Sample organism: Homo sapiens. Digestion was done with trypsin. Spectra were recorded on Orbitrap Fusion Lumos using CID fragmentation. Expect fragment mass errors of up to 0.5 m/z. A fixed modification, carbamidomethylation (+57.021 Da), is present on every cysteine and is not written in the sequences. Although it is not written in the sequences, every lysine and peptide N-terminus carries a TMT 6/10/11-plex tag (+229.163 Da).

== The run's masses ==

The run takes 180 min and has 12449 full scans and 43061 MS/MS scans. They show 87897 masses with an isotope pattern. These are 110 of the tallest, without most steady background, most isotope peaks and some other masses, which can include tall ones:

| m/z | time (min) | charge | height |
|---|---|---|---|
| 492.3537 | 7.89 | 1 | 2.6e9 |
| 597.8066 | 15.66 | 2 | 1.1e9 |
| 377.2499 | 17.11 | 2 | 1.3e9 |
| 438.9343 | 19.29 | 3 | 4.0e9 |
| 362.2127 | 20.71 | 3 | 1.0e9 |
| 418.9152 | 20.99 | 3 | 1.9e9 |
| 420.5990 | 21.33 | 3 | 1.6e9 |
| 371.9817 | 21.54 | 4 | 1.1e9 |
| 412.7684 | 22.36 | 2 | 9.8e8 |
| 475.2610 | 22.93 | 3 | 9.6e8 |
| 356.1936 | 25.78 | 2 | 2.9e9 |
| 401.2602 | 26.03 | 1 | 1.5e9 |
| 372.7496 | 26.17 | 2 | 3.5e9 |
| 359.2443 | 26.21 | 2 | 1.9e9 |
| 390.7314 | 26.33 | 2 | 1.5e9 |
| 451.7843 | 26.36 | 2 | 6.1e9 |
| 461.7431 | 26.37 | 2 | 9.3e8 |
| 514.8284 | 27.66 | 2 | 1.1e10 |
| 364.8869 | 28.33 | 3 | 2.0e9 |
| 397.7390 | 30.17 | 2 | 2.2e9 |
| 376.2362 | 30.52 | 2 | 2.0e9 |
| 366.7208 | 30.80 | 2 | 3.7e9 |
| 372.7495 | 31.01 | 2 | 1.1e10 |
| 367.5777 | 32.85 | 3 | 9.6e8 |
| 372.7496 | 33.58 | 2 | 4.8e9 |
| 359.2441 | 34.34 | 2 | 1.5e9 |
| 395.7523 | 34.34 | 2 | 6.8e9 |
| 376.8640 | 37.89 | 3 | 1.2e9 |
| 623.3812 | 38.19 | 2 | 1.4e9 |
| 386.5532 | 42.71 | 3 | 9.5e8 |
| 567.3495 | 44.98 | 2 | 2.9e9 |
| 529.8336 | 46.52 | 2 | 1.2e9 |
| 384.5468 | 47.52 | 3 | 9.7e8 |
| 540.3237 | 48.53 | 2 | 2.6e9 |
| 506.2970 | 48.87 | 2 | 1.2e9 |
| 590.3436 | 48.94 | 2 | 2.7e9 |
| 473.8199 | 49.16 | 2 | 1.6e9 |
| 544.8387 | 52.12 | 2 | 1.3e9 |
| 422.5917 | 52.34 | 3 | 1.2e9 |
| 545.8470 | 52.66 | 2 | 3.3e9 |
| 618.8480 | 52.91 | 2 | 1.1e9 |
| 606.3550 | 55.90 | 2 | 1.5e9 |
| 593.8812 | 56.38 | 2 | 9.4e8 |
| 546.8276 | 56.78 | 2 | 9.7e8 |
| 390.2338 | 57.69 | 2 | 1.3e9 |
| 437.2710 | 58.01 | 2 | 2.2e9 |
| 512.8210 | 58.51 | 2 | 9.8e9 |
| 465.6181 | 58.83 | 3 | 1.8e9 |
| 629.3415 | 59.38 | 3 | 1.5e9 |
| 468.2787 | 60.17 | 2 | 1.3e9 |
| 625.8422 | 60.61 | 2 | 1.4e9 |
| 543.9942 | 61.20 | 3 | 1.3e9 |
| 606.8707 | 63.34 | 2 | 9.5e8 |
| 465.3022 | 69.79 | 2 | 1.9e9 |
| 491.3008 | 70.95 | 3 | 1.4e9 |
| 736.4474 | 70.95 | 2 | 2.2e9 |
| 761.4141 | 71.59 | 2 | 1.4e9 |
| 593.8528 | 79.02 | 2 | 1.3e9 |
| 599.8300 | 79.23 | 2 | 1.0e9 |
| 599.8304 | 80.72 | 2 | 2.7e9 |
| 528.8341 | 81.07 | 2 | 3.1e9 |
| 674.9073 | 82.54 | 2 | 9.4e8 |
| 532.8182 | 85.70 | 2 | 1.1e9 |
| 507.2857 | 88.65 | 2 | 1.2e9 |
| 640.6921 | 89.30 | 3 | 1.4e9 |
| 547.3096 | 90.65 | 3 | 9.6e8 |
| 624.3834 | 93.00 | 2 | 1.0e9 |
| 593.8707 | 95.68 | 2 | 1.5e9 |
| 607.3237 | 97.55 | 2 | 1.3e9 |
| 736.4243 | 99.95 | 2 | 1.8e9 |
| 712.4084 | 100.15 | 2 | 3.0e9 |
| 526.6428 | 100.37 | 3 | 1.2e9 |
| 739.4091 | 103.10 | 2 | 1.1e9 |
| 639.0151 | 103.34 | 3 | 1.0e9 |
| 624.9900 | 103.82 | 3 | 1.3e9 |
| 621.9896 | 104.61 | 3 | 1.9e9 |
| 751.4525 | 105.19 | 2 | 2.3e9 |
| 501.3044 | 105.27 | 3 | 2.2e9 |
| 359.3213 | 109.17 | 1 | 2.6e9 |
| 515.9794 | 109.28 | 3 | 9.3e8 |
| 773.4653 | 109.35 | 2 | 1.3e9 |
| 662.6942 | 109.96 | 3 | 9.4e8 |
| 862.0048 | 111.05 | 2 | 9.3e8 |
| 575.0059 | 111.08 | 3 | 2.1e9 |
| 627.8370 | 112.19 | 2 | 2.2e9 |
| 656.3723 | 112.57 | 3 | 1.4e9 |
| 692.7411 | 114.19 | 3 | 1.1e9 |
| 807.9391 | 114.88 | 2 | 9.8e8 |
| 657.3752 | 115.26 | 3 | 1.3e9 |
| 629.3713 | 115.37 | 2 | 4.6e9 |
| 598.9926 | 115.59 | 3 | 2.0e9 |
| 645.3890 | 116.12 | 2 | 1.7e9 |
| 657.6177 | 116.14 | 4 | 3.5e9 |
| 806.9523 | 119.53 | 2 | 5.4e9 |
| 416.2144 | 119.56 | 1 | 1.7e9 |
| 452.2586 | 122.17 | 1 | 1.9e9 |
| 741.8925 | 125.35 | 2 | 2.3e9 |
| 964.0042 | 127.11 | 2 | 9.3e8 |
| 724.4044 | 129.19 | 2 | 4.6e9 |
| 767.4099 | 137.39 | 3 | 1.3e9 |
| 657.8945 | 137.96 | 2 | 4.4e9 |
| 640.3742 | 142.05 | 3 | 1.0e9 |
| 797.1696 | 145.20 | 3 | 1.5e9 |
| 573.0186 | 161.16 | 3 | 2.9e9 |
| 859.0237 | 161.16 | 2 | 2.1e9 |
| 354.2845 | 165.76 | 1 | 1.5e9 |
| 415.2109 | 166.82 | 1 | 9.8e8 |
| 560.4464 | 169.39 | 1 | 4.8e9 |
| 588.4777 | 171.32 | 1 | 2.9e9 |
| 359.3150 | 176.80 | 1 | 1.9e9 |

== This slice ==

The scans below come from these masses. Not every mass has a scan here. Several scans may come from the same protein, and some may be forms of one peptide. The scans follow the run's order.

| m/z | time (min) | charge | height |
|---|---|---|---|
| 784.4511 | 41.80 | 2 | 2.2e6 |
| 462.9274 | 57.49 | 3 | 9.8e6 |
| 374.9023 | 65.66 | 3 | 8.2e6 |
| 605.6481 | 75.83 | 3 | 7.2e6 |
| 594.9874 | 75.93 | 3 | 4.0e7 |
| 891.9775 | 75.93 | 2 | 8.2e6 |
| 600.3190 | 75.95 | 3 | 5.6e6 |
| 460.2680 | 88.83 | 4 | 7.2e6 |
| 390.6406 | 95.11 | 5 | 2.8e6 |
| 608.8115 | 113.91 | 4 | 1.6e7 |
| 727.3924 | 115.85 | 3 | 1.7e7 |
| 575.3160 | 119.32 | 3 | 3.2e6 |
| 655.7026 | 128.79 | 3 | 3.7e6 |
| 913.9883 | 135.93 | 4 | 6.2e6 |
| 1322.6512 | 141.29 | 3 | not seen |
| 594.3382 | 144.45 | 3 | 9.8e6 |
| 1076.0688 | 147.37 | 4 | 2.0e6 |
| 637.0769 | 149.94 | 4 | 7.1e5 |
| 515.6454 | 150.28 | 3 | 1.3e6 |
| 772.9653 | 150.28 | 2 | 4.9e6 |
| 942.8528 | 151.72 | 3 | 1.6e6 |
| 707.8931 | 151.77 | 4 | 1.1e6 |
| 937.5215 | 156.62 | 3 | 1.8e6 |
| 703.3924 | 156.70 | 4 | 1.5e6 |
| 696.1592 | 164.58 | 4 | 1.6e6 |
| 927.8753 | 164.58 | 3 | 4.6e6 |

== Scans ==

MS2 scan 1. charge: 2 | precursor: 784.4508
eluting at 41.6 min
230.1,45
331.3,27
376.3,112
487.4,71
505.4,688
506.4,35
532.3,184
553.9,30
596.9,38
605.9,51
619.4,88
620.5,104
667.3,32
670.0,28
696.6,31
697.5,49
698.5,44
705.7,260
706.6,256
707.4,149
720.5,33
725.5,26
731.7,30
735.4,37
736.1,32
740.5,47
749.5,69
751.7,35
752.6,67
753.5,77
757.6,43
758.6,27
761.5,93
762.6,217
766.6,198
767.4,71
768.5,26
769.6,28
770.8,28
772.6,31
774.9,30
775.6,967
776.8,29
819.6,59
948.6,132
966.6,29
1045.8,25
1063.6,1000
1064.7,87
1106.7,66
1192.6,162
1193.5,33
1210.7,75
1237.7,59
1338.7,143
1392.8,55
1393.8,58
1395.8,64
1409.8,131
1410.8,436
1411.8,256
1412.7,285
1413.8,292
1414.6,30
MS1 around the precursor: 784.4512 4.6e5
Match: TMKEDEK
How sure: 0.99
Protein: Apoptosis-inducing factor 1, mitochondrial (AIFM1, O95831)
Annotation: 331.3 b1 | 376.3 y1 | 487.4 y2-H2O | 505.4 y2 | 506.4 y2 isotope | 532.3 b5(2+) | 553.9 y5(2+) | 619.4 y6(2+) | 620.5 y3 | 749.5 y4 | 775.6 precursor-H2O(2+) | 819.6 b3 | 948.6 b4 | 1063.6 b5 | 1064.7 b5 isotope | 1106.7 y5 | 1192.6 b6 | 1193.5 b6 isotope | 1237.7 y6

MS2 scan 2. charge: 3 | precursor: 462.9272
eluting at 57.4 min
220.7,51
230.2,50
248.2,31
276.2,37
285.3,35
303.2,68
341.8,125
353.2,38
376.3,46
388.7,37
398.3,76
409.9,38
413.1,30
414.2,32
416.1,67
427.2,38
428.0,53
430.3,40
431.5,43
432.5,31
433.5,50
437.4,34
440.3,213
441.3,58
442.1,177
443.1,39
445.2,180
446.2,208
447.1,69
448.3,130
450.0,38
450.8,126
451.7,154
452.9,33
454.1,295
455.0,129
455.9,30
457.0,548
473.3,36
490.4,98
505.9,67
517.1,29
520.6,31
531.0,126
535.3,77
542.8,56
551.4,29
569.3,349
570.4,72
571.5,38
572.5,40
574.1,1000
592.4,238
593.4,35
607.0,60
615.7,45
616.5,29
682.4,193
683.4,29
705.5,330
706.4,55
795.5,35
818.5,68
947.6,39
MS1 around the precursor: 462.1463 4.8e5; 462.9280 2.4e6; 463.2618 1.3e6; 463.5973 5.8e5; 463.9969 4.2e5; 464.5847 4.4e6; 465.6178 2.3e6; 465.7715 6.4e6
Match: QSFLIEHQR
How sure: 0.99
Protein: Zinc finger protein 667 (ZNF667, Q5HYK9)
Annotation: 303.2 y2 | 341.8 y5(2+) | 353.2 b4(2+) | 398.3 y6(2+) | 440.3 y3 | 441.3 y3 isotope | 445.2 b2 | 457.0 precursor-H2O(3+) | 542.8 b7(2+) | 569.3 y4 | 570.4 y4 isotope | 592.4 b3 | 593.4 b3 isotope | 607.0 b8(2+) | 682.4 y5 | 683.4 y5 isotope | 705.5 b4 | 706.4 b4 isotope | 795.5 y6 | 818.5 b5 | 947.6 b6

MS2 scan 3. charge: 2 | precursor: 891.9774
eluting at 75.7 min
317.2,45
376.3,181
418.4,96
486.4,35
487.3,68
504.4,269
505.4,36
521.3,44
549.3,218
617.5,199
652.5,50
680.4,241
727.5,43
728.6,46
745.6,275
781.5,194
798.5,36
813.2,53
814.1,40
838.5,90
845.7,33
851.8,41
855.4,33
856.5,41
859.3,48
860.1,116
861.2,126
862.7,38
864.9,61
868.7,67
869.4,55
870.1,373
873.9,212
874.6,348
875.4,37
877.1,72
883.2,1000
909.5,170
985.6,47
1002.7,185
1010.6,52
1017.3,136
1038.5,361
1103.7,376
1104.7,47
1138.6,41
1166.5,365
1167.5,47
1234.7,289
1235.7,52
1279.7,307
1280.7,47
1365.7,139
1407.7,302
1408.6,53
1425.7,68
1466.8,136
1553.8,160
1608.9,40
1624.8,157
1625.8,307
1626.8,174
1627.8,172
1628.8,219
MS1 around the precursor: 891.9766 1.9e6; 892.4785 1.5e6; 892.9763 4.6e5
Match: STMMTQEQIQK
How sure: 0.99
Protein: Unconventional myosin-VI (MYO6, Q9UM54)
Annotation: 317.2 b1 | 376.3 y1 | 418.4 b2 | 486.4 y2-H2O | 487.3 y2-NH3 | 504.4 y2 | 505.4 y2 isotope | 521.3 a3 | 549.3 b3 | 617.5 y3 | 652.5 a4 | 680.4 b4 | 727.5 y4-H2O | 728.6 y4-NH3 | 745.6 y4 | 781.5 b5 | 856.5 y5-H2O | 874.6 y5 | 875.4 y5 isotope | 883.2 precursor-H2O(2+) | 909.5 b6 | 985.6 y6-NH3 | 1002.7 y6 | 1038.5 b7 | 1103.7 y7 | 1104.7 y7 isotope | 1138.6 a8 | 1166.5 b8 | 1167.5 b8 isotope | 1234.7 y8 | 1235.7 y8 isotope | 1279.7 b9 | 1280.7 b9 isotope | 1365.7 y9 | 1407.7 b10 | 1408.6 b10 isotope | 1466.8 y10

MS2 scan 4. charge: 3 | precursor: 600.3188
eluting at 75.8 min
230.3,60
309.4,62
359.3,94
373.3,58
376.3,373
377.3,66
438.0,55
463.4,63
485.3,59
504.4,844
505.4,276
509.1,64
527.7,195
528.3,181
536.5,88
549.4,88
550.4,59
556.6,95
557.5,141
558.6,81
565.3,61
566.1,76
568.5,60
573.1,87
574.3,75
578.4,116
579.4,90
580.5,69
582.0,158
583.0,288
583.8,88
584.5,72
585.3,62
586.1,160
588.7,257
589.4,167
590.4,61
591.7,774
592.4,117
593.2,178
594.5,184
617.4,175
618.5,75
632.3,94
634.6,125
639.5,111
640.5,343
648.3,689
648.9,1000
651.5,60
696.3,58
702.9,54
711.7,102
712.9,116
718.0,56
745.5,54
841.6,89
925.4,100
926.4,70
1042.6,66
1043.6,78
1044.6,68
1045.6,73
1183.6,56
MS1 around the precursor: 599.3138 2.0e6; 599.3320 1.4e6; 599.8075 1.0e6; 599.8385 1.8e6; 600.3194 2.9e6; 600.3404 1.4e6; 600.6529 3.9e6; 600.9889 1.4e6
Compared with scan 3, this peptide measures about 15.99 Da heavier. Shared peaks include that scan's b3, y1, y2, y3 and y4. Shifted by that mass: that scan's b4 to 696.3, b6 to 925.4.
Match: STMM(+15.99)TQEQIQK
How sure: 0.55
Lower-ranked matches: STM(+15.99)MTQEQIQK (0.45)
Protein: Unconventional myosin-VI (MYO6, Q9UM54)
Annotation (first sequence): 309.4 y3(2+) | 359.3 y1-NH3 | 373.3 y4(2+) | 376.3 y1 | 377.3 y1 isotope | 438.0 y5(2+) | 463.4 b6(2+) | 504.4 y2 | 505.4 y2 isotope | 527.7 b7(2+) | 549.4 b3 | 583.0 b8-H2O(2+) | 591.7 b8(2+) | 594.5 precursor-H2O(3+) | 617.4 y3 | 618.5 y3 isotope | 639.5 b9-H2O(2+) | 648.3 b9(2+) | 696.3 b4 | 745.5 y4 | 925.4 b6 | 926.4 b6 isotope

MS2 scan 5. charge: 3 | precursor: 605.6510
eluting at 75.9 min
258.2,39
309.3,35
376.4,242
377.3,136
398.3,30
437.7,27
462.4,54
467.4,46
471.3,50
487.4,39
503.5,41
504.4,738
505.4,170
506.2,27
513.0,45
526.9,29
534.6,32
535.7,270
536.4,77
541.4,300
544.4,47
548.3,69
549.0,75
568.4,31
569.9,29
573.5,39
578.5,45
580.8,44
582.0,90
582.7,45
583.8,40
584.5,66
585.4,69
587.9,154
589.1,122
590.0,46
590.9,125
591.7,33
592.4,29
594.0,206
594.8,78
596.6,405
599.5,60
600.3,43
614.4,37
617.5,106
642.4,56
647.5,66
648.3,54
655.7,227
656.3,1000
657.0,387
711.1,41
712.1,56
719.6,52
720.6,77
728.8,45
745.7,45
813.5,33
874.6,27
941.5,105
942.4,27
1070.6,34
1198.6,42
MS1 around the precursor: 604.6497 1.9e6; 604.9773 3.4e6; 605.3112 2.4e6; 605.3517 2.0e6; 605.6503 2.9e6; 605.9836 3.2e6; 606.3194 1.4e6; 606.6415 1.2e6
Against scan 3, this peptide measures about 31.99 Da heavier. Shared peaks include that scan's y1, y2, y3, y4 and y5. Shifted by that mass: that scan's b5 to 813.5, b6 to 941.5, b7 to 1070.6, b8 to 1198.6.
Match: STM(+15.99)M(+15.99)TQEQIQK
How sure: 0.99
Protein: Unconventional myosin-VI (MYO6, Q9UM54)
Annotation: 376.4 y1 | 471.3 b6(2+) | 487.4 y2-NH3 | 504.4 y2 | 505.4 y2 isotope | 535.7 b7(2+) | 590.9 b8-H2O(2+) | 617.5 y3 | 656.3 b9(2+) | 720.6 b10(2+) | 745.7 y4 | 813.5 b5 | 874.6 y5 | 941.5 b6 | 942.4 b6 isotope | 1070.6 b7 | 1198.6 b8

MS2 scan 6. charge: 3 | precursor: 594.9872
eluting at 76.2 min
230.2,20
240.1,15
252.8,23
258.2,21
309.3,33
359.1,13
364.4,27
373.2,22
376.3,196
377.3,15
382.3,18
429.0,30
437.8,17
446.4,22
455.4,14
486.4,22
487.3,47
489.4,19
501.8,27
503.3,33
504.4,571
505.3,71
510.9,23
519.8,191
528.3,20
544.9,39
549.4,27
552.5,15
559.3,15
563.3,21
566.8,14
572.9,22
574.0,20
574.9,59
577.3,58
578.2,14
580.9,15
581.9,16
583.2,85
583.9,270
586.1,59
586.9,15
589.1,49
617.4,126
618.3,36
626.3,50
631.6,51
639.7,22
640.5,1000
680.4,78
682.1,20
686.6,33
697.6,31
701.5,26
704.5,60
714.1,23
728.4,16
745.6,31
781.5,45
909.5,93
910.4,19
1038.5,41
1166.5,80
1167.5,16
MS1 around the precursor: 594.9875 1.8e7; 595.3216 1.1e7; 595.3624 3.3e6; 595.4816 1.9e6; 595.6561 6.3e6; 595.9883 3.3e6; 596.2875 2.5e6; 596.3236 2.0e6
The same neutral mass as scan 3, at another charge. The peaks in common include that scan's b5, b6, b7, b8, y1, y2, y3 and y4.
Match: STMMTQEQIQK
How sure: 0.99
Protein: Unconventional myosin-VI (MYO6, Q9UM54)
Annotation: 252.8 y2(2+) | 309.3 y3(2+) | 376.3 y1 | 377.3 y1 isotope | 486.4 y2-H2O | 487.3 y2-NH3 | 501.8 y6(2+) | 504.4 y2 | 505.3 y2 isotope | 510.9 b7-H2O(2+) | 519.8 b7(2+) | 549.4 b3 | 574.9 b8-H2O(2+) | 583.9 b8(2+) | 617.4 y3 | 618.3 y3 isotope | 640.5 b9(2+) | 680.4 b4 | 704.5 b10(2+) | 745.6 y4 | 781.5 b5 | 909.5 b6 | 910.4 b6 isotope | 1038.5 b7 | 1166.5 b8 | 1167.5 b8 isotope

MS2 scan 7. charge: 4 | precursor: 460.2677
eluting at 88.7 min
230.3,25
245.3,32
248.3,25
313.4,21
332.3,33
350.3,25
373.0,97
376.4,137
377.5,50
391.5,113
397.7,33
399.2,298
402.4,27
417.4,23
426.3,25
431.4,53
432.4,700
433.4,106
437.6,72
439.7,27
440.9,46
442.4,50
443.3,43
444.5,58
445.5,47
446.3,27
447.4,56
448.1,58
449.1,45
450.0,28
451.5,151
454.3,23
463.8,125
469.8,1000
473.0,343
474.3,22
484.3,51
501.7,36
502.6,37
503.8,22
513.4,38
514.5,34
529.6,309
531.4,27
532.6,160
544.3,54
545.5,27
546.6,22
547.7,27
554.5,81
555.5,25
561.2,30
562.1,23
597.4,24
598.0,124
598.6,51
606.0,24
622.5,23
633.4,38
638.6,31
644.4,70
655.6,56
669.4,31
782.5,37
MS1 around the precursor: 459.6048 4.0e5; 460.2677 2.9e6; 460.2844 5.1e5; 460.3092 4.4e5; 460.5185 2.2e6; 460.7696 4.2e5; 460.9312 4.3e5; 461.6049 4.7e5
Match: SDPDHLAELVKR
How sure: 0.90
Protein: Unconventional myosin-VI (MYO6, Q9UM54)
Annotation: 373.0 y4(2+) | 391.5 b5(2+) | 399.2 y8(3+) | 432.4 b2 | 433.4 b2 isotope | 463.8 y6-H2O(2+) or y10-H2O(3+) | 469.8 y10(3+) | 473.0 y6(2+) | 529.6 y7(2+) | 532.6 y2 | 598.0 y8(2+) | 644.4 b4

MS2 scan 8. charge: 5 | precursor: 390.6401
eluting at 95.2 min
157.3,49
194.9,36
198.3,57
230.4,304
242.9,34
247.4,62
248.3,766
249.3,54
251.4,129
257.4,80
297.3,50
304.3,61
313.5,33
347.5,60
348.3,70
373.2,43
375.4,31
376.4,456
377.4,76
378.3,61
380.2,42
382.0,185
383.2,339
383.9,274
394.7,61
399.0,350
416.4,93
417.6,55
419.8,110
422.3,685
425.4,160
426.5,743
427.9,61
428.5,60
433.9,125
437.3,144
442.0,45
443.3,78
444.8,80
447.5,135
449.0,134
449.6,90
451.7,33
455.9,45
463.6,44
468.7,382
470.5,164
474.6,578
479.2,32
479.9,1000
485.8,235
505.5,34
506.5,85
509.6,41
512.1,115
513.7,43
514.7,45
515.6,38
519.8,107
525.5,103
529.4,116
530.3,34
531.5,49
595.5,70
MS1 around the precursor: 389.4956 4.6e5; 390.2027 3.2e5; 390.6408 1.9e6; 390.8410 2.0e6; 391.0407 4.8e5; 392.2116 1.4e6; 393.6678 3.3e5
Match: unassigned

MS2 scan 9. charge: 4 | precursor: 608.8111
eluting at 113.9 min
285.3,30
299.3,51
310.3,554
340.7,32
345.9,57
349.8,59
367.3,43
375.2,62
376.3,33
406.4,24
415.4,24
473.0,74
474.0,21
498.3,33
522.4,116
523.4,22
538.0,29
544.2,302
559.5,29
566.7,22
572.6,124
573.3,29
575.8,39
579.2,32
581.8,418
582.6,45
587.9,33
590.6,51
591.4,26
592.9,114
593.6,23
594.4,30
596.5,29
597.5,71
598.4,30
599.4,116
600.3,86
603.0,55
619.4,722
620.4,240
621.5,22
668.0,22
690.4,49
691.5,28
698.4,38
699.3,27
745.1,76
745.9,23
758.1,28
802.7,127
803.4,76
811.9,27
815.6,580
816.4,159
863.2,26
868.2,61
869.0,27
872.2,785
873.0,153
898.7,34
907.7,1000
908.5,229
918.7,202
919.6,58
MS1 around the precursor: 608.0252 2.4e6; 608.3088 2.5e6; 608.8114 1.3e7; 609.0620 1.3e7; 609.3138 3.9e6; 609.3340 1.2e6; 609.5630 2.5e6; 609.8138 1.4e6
Match: HMVTMDGVREEDLAPFSLR
How sure: 0.99
Protein: E3 ubiquitin-protein ligase RNF213 (RNF213, Q63HN8)
Annotation: 310.3 y5(2+) | 367.3 b1 | 375.2 y3 | 498.3 b2 | 522.4 y4 | 523.4 y4 isotope | 544.2 b12(3+) | 581.8 b13(3+) | 597.5 b3 | 598.4 b3 isotope | 619.4 y5 | 620.4 y5 isotope | 690.4 y6 | 691.5 y6 isotope | 698.4 b4 | 802.7 y14(2+) | 803.4 y7 | 815.6 b12(2+) | 872.2 b13(2+) | 907.7 b14(2+) | 918.7 y16(2+) or y8

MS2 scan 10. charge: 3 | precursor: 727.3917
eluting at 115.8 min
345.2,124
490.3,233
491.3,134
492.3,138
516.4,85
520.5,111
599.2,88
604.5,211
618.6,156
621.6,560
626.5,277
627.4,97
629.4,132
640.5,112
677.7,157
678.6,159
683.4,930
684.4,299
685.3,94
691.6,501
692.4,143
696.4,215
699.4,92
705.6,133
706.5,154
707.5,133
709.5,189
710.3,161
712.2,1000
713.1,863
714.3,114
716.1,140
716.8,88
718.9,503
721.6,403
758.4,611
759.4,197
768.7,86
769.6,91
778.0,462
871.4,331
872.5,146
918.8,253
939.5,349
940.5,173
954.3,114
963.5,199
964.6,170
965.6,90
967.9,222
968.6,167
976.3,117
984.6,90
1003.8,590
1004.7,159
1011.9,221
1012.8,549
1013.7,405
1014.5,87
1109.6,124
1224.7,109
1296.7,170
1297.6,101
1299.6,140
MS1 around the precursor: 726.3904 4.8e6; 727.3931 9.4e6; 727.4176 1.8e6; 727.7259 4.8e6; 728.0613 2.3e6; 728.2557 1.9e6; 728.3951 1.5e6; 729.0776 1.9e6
Match: DGNLELLTRPDTPPWAR
How sure: 0.99
Protein: E3 ubiquitin-protein ligase RNF213 (RNF213, Q63HN8)
Annotation: 345.2 b1 | 516.4 b3 | 599.2 y10(2+) | 621.6 b9(2+) | 626.5 y5 | 627.4 y5 isotope | 629.4 b4 | 709.5 y6-H2O | 712.2 y12(2+) | 721.6 precursor-H2O(3+) | 758.4 b5 | 759.4 b5 isotope | 778.0 b12(2+) | 871.4 b6 | 872.5 b6 isotope | 918.8 y16(2+) | 939.5 y8 | 940.5 y8 isotope | 984.6 b7 | 1003.8 b16(2+)

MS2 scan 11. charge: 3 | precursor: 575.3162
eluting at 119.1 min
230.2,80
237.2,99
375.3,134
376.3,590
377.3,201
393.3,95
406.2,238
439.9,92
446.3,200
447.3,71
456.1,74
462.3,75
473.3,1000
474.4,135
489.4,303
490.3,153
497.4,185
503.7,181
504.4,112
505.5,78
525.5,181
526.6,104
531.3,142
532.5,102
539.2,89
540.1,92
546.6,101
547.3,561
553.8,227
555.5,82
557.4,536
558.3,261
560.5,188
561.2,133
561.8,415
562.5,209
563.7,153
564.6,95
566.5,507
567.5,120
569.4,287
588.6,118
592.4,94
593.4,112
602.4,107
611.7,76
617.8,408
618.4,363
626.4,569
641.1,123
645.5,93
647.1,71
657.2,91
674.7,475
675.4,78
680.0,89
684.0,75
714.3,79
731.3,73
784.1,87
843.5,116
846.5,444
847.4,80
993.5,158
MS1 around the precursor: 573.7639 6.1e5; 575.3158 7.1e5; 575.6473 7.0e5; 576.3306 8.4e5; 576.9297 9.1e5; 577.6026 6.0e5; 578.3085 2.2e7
Match: CLETIFEEPK
How sure: 0.99
Protein: Protein PRR14L (PRR14L, Q5THK1)
Annotation: 237.2 y2(2+) | 376.3 y1 | 377.3 y1 isotope | 439.9 y5(2+) | 473.3 y2 | 474.4 y2 isotope | 497.4 b6(2+) | 561.8 b7(2+) | 569.4 precursor-H2O(3+) | 602.4 y3 | 611.7 y8(2+) | 626.4 b8(2+) | 674.7 b9(2+) | 731.3 y4 | 846.5 b5 | 847.4 b5 isotope | 993.5 b6

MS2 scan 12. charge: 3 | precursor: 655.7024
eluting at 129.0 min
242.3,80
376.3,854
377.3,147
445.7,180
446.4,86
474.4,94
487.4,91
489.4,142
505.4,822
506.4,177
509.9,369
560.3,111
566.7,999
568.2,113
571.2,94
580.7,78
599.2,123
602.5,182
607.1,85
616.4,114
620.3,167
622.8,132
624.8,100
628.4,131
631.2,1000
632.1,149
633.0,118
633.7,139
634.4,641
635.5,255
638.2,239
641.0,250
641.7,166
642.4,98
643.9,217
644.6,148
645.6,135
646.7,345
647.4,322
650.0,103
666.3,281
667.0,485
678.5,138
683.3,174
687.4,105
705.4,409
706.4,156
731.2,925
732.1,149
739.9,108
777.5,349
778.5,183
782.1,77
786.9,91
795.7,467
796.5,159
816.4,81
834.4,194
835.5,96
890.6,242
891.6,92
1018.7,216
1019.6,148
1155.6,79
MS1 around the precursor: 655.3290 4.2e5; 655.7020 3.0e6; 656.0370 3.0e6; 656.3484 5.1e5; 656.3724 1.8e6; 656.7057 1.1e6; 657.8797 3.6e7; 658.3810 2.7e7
Match: DVYAVLQLEAEEK
How sure: 0.99
Protein: Probable ATP-dependent RNA helicase DDX27 (DDX27, Q96GQ7)
Annotation: 376.3 y1 | 377.3 y1 isotope | 474.4 y6(2+) | 487.4 y2-H2O | 505.4 y2 | 506.4 y2 isotope | 509.9 b7(2+) | 566.7 b8(2+) | 616.4 y3-H2O | 631.2 b9(2+) | 634.4 y3 | 635.5 y3 isotope | 644.6 y9(2+) | 650.0 precursor-H2O(3+) | 678.5 b4 | 687.4 y4-H2O | 705.4 y4 | 706.4 y4 isotope | 731.2 b11(2+) | 777.5 b5 | 778.5 b5 isotope | 795.7 b12(2+) | 834.4 y5 | 835.5 y5 isotope | 890.6 b6 | 891.6 b6 isotope | 1018.7 b7 | 1019.6 b7 isotope

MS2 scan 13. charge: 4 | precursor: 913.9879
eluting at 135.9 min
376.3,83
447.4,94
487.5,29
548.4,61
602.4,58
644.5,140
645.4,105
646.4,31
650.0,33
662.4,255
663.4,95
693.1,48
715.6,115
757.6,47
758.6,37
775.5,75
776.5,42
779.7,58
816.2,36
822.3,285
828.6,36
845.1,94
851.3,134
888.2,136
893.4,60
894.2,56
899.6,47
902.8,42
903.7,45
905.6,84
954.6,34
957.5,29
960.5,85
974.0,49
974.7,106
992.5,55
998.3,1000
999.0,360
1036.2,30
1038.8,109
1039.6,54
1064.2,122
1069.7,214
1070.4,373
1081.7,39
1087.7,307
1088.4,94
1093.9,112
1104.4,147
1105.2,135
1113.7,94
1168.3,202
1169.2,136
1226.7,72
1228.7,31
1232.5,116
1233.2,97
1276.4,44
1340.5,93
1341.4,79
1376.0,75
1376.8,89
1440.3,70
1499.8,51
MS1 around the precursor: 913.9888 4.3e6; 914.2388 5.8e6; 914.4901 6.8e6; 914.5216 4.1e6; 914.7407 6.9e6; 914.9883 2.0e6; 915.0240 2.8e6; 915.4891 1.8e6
Match: DVYAVLQLEAEEKEMQQSEAQINTAK
How sure: 0.99
Protein: Probable ATP-dependent RNA helicase DDX27 (DDX27, Q96GQ7)
Annotation: 376.3 y1 | 447.4 y2 | 548.4 y3 | 644.5 y4-H2O | 662.4 y4 | 663.4 y4 isotope | 757.6 y5-H2O | 775.5 y5 | 776.5 y5 isotope | 845.1 y13-H2O(2+) | 903.7 y6 | 957.5 y7-NH3 | 974.0 b13(2+) | 974.7 y7 | 1038.8 b14(2+) | 1104.4 b15(2+) | 1113.7 b8-H2O | 1168.3 b16(2+) | 1232.5 b17(2+) | 1340.5 b19(2+) | 1376.0 b20(2+)

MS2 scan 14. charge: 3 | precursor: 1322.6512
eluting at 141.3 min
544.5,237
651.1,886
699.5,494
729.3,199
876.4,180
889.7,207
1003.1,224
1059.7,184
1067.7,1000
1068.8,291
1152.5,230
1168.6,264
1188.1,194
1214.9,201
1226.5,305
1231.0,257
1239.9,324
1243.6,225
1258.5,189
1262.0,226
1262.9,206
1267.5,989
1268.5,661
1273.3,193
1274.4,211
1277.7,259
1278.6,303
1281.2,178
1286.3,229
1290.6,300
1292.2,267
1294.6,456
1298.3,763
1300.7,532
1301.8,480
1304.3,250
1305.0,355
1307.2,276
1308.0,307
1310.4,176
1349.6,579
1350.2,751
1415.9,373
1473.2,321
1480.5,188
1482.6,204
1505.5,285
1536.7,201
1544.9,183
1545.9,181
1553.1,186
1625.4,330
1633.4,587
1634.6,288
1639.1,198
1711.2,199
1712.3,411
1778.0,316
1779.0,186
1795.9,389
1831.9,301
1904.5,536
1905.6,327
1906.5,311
Match: GQEAGGFFEDASQYDENLSFQDMNLSRPLLK selected as M+1
How sure: 0.85
Lower-ranked matches: anything else (0.15)
Protein: Probable ATP-dependent RNA helicase DDX27 (DDX27, Q96GQ7)
Annotation: 651.1 y9(2+) | 699.5 y4 | 729.3 b6 | 876.4 b7 | 889.7 y13(2+) | 1003.1 y15(2+) | 1067.7 y16(2+) | 1152.5 b9 | 1267.5 b10 | 1268.5 b10 isotope | 1300.7 y9 | 1301.8 y9 isotope | 1349.6 y21(2+) | 1415.9 y10 | 1536.7 b13-NH3 | 1711.2 y28(2+) | 1778.0 y13 | 1779.0 y13 isotope | 1831.9 b15

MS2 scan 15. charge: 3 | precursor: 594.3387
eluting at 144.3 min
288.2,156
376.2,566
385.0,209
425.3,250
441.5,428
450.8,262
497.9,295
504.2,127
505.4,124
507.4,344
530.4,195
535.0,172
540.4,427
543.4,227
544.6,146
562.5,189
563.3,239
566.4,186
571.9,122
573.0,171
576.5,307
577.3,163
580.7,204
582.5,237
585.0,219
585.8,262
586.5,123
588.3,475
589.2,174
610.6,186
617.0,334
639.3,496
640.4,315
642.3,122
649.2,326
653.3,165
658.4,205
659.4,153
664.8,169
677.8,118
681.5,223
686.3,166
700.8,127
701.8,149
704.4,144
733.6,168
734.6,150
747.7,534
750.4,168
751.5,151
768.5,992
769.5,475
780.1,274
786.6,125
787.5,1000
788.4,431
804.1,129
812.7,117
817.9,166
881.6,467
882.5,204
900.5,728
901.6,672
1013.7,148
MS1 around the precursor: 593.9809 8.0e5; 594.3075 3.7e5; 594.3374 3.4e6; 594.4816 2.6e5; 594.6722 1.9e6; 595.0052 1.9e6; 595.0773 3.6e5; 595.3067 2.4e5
Match: SLLDELLEVDHIR
How sure: 0.99
Protein: Sterol O-acyltransferase 1 (SOAT1, P35610)
Annotation: 288.2 y2 | 385.0 y6(2+) | 425.3 y3 | 441.5 y7(2+) | 450.8 b6(2+) | 497.9 y8(2+) | 507.4 b7(2+) | 540.4 y4 | 543.4 b3 | 562.5 y9(2+) | 571.9 b8(2+) | 588.3 precursor-H2O(3+) | 639.3 y5 | 658.4 b4 | 747.7 b11(2+) | 768.5 y6 | 769.5 y6 isotope | 787.5 b5 | 788.4 b5 isotope | 804.1 b12(2+) | 881.6 y7 | 882.5 y7 isotope | 900.5 b6 | 1013.7 b7

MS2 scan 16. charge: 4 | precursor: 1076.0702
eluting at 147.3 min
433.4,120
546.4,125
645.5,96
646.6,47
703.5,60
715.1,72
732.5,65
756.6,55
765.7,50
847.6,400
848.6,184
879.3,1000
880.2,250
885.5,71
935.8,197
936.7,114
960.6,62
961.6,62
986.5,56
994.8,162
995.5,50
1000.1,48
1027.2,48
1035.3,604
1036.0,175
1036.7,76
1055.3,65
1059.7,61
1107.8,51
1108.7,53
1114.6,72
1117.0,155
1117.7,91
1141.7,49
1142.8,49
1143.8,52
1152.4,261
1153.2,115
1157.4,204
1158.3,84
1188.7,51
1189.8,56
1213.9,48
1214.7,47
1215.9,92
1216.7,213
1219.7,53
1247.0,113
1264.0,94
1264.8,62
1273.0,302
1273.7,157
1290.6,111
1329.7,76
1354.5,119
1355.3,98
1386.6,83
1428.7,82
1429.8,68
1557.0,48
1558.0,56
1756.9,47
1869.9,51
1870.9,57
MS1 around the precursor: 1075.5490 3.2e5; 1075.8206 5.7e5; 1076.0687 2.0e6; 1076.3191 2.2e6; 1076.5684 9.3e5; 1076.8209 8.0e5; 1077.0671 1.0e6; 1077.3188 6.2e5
Match: MIQTPDADLDVTNIIQADEPTTLTTNALDLN(+0.98)SVLGK selected as M+1
How sure: 0.90
Protein: Aminoacyl tRNA synthase complex-interacting multifunctional protein 2 (AIMP2, Q13155)
Annotation: 433.4 y2 | 546.4 y3 | 645.5 y4 | 646.6 y4 isotope | 703.5 b4 | 732.5 y5 | 847.6 y6 | 848.6 y6 isotope | 879.3 b14(2+) | 935.8 b15(2+) | 960.6 y7 | 986.5 b7 | 994.8 y17(2+) | 1035.3 b17(2+) | 1107.8 y19-H2O(2+) | 1117.0 y19(2+) | 1152.4 y20(2+) | 1157.4 b19(2+) | 1188.7 y9 | 1215.9 y21(2+) | 1264.0 y22-H2O(2+) | 1273.0 y22(2+) | 1329.7 b10 | 1354.5 b23-H2O(2+) | 1386.6 y24(2+) | 1428.7 b11 | 1429.8 b11 isotope | 1557.0 b27(2+) | 1558.0 y13-H2O | 1756.9 b14 | 1869.9 b15 | 1870.9 b15 isotope

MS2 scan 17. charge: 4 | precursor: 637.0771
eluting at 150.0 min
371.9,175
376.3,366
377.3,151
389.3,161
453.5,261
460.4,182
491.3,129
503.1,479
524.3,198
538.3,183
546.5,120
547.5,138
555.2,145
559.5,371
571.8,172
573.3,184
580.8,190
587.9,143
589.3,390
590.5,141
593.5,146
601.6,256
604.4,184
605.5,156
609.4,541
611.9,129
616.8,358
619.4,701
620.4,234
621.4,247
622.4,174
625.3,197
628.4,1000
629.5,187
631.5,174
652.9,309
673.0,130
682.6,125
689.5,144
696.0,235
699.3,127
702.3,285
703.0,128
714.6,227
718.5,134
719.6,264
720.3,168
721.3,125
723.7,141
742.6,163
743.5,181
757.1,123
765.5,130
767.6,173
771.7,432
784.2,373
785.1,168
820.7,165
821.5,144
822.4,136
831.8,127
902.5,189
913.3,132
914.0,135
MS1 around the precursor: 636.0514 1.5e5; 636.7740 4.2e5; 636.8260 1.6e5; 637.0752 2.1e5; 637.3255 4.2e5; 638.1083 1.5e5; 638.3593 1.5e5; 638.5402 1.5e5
Match: GTGALIYVIDAQDDYMEALTR selected as M+1
How sure: 0.90
Protein: Ras-related GTP-binding protein C (RRAGC, Q9HB90)
Annotation: 389.3 y3 | 460.4 y4 | 589.3 y5 | 616.8 b10(2+) | 621.4 y10(2+) | 720.3 y6 | 742.6 b6 | 820.7 y14(2+)

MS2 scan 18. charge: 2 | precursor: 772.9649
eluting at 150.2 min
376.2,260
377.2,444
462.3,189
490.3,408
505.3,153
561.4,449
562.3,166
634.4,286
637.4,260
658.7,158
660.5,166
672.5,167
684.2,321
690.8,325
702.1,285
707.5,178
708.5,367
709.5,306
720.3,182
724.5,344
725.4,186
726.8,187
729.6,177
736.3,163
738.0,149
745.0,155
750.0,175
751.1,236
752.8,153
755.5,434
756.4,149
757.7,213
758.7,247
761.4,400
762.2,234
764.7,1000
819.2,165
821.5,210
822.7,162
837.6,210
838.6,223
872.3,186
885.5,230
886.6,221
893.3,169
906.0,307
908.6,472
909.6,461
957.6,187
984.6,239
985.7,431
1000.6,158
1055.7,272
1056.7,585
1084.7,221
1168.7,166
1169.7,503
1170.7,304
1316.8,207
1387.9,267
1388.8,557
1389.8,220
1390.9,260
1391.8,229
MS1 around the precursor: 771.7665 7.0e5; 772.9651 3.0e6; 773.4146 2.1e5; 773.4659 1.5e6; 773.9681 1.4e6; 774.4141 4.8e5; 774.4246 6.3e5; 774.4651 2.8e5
Match: FLFSLFGQK
How sure: 0.99
Protein: Aminoacyl tRNA synthase complex-interacting multifunctional protein 2 (AIMP2, Q13155)
Annotation: 376.2 y1 | 377.2 b1 | 462.3 a2 | 490.3 b2 | 561.4 y3 | 562.3 y3 isotope | 637.4 b3 | 708.5 y4 | 724.5 b4 | 725.4 b4 isotope | 821.5 y5 | 837.6 b5 | 908.6 y6 | 984.6 b6 | 1055.7 y7 | 1168.7 y8 | 1169.7 b8 | 1170.7 b8 isotope

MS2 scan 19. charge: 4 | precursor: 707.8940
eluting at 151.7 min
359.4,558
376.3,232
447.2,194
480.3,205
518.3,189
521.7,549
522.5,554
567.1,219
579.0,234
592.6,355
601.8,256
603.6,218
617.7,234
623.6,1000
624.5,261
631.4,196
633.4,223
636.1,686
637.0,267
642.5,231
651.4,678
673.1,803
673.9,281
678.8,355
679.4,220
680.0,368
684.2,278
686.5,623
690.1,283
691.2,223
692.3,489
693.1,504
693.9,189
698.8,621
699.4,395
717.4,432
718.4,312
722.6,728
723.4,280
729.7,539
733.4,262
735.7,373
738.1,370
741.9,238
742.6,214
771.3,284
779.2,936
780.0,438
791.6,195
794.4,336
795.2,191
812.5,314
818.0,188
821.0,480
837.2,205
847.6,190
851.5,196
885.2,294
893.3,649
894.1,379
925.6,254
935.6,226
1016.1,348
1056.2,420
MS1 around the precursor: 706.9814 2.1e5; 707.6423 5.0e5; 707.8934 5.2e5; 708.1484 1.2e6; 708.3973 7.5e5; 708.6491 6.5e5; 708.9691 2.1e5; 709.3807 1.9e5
Match: M(+15.99)VEEIGVELVVLDLPDLPEDK selected as M+2
How sure: 0.90
Protein: Hypoxia up-regulated protein 1 (HYOU1, Q9Y4L1)
Annotation: 376.3 y1 | 673.1 b10(2+) | 692.3 y10(2+) | 717.4 y4 | 722.6 b11(2+) | 741.9 y11(2+) | 779.2 b12(2+) | 791.6 y12(2+) | 847.6 b5 | 893.3 b14(2+)

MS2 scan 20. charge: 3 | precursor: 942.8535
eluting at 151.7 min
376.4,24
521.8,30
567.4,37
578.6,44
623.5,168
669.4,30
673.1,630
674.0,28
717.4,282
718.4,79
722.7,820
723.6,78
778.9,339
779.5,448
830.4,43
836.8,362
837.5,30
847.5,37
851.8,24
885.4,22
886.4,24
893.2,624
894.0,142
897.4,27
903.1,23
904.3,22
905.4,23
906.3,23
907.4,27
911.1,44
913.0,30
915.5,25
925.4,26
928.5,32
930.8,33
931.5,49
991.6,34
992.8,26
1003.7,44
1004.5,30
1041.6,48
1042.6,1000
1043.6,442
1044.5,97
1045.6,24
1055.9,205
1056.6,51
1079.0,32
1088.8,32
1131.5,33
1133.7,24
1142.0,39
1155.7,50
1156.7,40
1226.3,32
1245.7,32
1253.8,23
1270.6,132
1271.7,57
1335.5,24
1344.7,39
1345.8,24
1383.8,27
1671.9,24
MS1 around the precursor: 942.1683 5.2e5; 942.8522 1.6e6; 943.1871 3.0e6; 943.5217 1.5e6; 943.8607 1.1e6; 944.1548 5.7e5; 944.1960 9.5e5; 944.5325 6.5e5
Match: M(+15.99)VEEIGVELVVLDLPDLPEDK
How sure: 0.99
Protein: Hypoxia up-regulated protein 1 (HYOU1, Q9Y4L1)
Annotation: 376.4 y1 | 521.8 y7(2+) | 623.5 b9(2+) | 673.1 b10(2+) | 717.4 y4 | 718.4 y4 isotope | 722.7 b11(2+) | 778.9 b12(2+) | 830.4 y5 | 836.8 b13(2+) | 847.5 b5 | 886.4 b6-H2O | 893.2 b14(2+) | 928.5 y6-NH3 | 1042.6 y7 | 1043.6 y7 isotope | 1055.9 b17(2+) | 1155.7 y8 | 1156.7 y8 isotope | 1245.7 b9 | 1270.6 y9 | 1271.7 y9 isotope | 1344.7 b10 | 1345.8 b10 isotope | 1383.8 y10 | 1671.9 b13

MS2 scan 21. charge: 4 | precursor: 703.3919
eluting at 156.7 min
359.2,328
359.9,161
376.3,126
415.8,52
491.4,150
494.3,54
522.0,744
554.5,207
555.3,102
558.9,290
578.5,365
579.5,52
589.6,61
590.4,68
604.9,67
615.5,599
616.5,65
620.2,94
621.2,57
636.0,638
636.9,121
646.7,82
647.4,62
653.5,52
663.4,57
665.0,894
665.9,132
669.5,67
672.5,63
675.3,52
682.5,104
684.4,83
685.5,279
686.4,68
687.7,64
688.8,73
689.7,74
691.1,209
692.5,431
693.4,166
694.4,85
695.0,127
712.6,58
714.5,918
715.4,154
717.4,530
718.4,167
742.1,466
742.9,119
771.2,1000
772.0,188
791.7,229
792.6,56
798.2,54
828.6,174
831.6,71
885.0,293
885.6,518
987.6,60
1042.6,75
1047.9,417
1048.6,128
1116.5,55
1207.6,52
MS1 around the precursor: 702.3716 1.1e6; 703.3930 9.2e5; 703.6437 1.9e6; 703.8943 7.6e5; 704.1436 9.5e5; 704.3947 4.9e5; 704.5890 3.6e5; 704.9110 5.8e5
Against scan 20, the neutral mass is about 16.00 Da lighter. Shared peaks include scan 20's y1, y4, y7 and y7(2+). Shifted by that mass, divided by the ion's charge: that scan's b5 to 831.6, b9(2+) to 615.5, b10(2+) to 665.0, b11(2+) to 714.5, b12(2+) to 771.2.
Match: MVEEIGVELVVLDLPDLPEDK
How sure: 0.99
Protein: Hypoxia up-regulated protein 1 (HYOU1, Q9Y4L1)
Annotation: 359.2 y4(2+) or y1-NH3 | 376.3 y1 | 415.8 y5(2+) | 491.4 y2 | 522.0 y7(2+) | 558.9 b8(2+) | 578.5 y8(2+) | 615.5 b9(2+) | 620.2 y3 | 636.0 y9(2+) | 665.0 b10(2+) | 692.5 y10(2+) | 714.5 b11(2+) | 717.4 y4 | 742.1 y11(2+) | 771.2 b12(2+) | 791.7 y12(2+) | 828.6 b13(2+) | 831.6 b5 | 885.0 b14(2+) | 987.6 b7 | 1042.6 y7 | 1047.9 b17(2+) | 1116.5 b8

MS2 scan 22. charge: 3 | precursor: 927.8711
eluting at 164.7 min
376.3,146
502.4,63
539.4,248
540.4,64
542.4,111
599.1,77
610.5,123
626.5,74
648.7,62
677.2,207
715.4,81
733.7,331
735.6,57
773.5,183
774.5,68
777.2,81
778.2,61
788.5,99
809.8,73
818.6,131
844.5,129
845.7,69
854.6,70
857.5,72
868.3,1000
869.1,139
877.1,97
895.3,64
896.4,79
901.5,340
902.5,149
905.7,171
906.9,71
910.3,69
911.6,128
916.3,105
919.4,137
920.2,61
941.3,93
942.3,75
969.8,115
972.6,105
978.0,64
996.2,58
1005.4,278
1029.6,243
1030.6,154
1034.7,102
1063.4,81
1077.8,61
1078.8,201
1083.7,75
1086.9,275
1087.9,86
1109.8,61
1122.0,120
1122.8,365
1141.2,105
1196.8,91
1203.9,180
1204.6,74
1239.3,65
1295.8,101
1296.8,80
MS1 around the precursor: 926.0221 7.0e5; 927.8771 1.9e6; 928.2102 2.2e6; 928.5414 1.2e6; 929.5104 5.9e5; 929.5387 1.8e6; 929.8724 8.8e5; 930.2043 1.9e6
Match: IDNSVLVLIVGLSTVGAGAYAYK
How sure: 0.90
Protein: Apoptosis-inducing factor 1, mitochondrial (AIFM1, O95831)
Annotation: 376.3 y1 | 539.4 y2 | 540.4 y2 isotope | 610.5 y3 | 677.2 b11(2+) | 715.4 y12(2+) | 733.7 b12(2+) | 773.5 y4 | 774.5 y4 isotope | 777.2 b13(2+) | 818.6 b14-H2O(2+) | 844.5 y5 | 845.7 y5 isotope | 868.3 b15-H2O(2+) | 877.1 b15(2+) | 901.5 y6 | 902.5 y6 isotope | 905.7 b16(2+) | 941.3 b17(2+) | 969.8 b18(2+) | 972.6 y7 | 996.2 b19-H2O(2+) | 1005.4 b19(2+) | 1029.6 y8 | 1030.6 y8 isotope | 1077.8 b20-H2O(2+) | 1083.7 b8 | 1086.9 b20(2+) | 1196.8 b9 | 1203.9 b22(2+) | 1295.8 b10 | 1296.8 b10 isotope

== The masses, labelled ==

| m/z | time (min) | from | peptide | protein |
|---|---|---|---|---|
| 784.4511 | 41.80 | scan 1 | TMKEDEK | AIFM1 |
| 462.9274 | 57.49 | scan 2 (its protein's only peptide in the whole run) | QSFLIEHQR | ZNF667 (rests on one peptide) |
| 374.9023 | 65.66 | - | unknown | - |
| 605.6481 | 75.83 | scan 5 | STM(+15.99)M(+15.99)TQEQIQK | MYO6 |
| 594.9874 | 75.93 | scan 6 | STMMTQEQIQK | MYO6 |
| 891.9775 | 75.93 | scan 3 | STMMTQEQIQK | MYO6 |
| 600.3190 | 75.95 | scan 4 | STMM(+15.99)TQEQIQK (site uncertain) | MYO6 |
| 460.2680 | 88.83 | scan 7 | SDPDHLAELVKR | MYO6 |
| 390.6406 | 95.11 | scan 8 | unknown | - |
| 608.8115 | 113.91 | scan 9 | HMVTMDGVREEDLAPFSLR | RNF213 |
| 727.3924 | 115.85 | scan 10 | DGNLELLTRPDTPPWAR | RNF213 |
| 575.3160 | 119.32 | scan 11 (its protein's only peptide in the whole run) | CLETIFEEPK | PRR14L (rests on one peptide) |
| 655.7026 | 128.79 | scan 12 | DVYAVLQLEAEEK | DDX27 |
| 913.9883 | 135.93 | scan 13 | DVYAVLQLEAEEKEMQQSEAQINTAK | DDX27 |
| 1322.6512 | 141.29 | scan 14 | GQEAGGFFEDASQYDENLSFQDMNLSRPLLK selected as M+1 | DDX27 |
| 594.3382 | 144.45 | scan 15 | SLLDELLEVDHIR | SOAT1 |
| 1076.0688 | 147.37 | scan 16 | MIQTPDADLDVTNIIQADEPTTLTTNALDLN(+0.98)SVLGK selected as M+1 | AIMP2 |
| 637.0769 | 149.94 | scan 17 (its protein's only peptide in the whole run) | GTGALIYVIDAQDDYMEALTR selected as M+1 | RRAGC (rests on one peptide) |
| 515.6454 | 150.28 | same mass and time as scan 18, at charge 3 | FLFSLFGQK | AIMP2 |
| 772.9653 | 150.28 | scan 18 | FLFSLFGQK | AIMP2 |
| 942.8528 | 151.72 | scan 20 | M(+15.99)VEEIGVELVVLDLPDLPEDK | HYOU1 |
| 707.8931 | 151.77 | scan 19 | M(+15.99)VEEIGVELVVLDLPDLPEDK selected as M+2 | HYOU1 |
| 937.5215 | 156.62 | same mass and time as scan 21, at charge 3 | MVEEIGVELVVLDLPDLPEDK | HYOU1 |
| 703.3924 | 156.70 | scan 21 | MVEEIGVELVVLDLPDLPEDK | HYOU1 |
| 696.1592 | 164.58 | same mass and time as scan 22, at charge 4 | IDNSVLVLIVGLSTVGAGAYAYK | AIFM1 |
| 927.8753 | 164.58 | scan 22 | IDNSVLVLIVGLSTVGAGAYAYK | AIFM1 |

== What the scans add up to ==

- Scans 1 and 22: 2 peptides of Apoptosis-inducing factor 1, mitochondrial (AIFM1, O95831). These scans cover residues 64-93 of its 613 residues.
- Scans 3, 4, 5, 6 and 7: 2 peptides of Unconventional myosin-VI (MYO6, Q9UM54). These scans cover residues 772-783 and 887-897 of its 1294 residues.
- Scans 9 and 10: 2 peptides of E3 ubiquitin-protein ligase RNF213 (RNF213, Q63HN8). These scans cover residues 2277-2295 and 3646-3662 of its 5207 residues.
- Scans 12, 13 and 14: 3 peptides of Probable ATP-dependent RNA helicase DDX27 (DDX27, Q96GQ7). These scans cover residues 170-200 and 578-603 of its 765 residues.
- Scans 16 and 18: 2 peptides of Aminoacyl tRNA synthase complex-interacting multifunctional protein 2 (AIMP2, Q13155). These scans cover residues 79-114 and 216-224 of its 320 residues.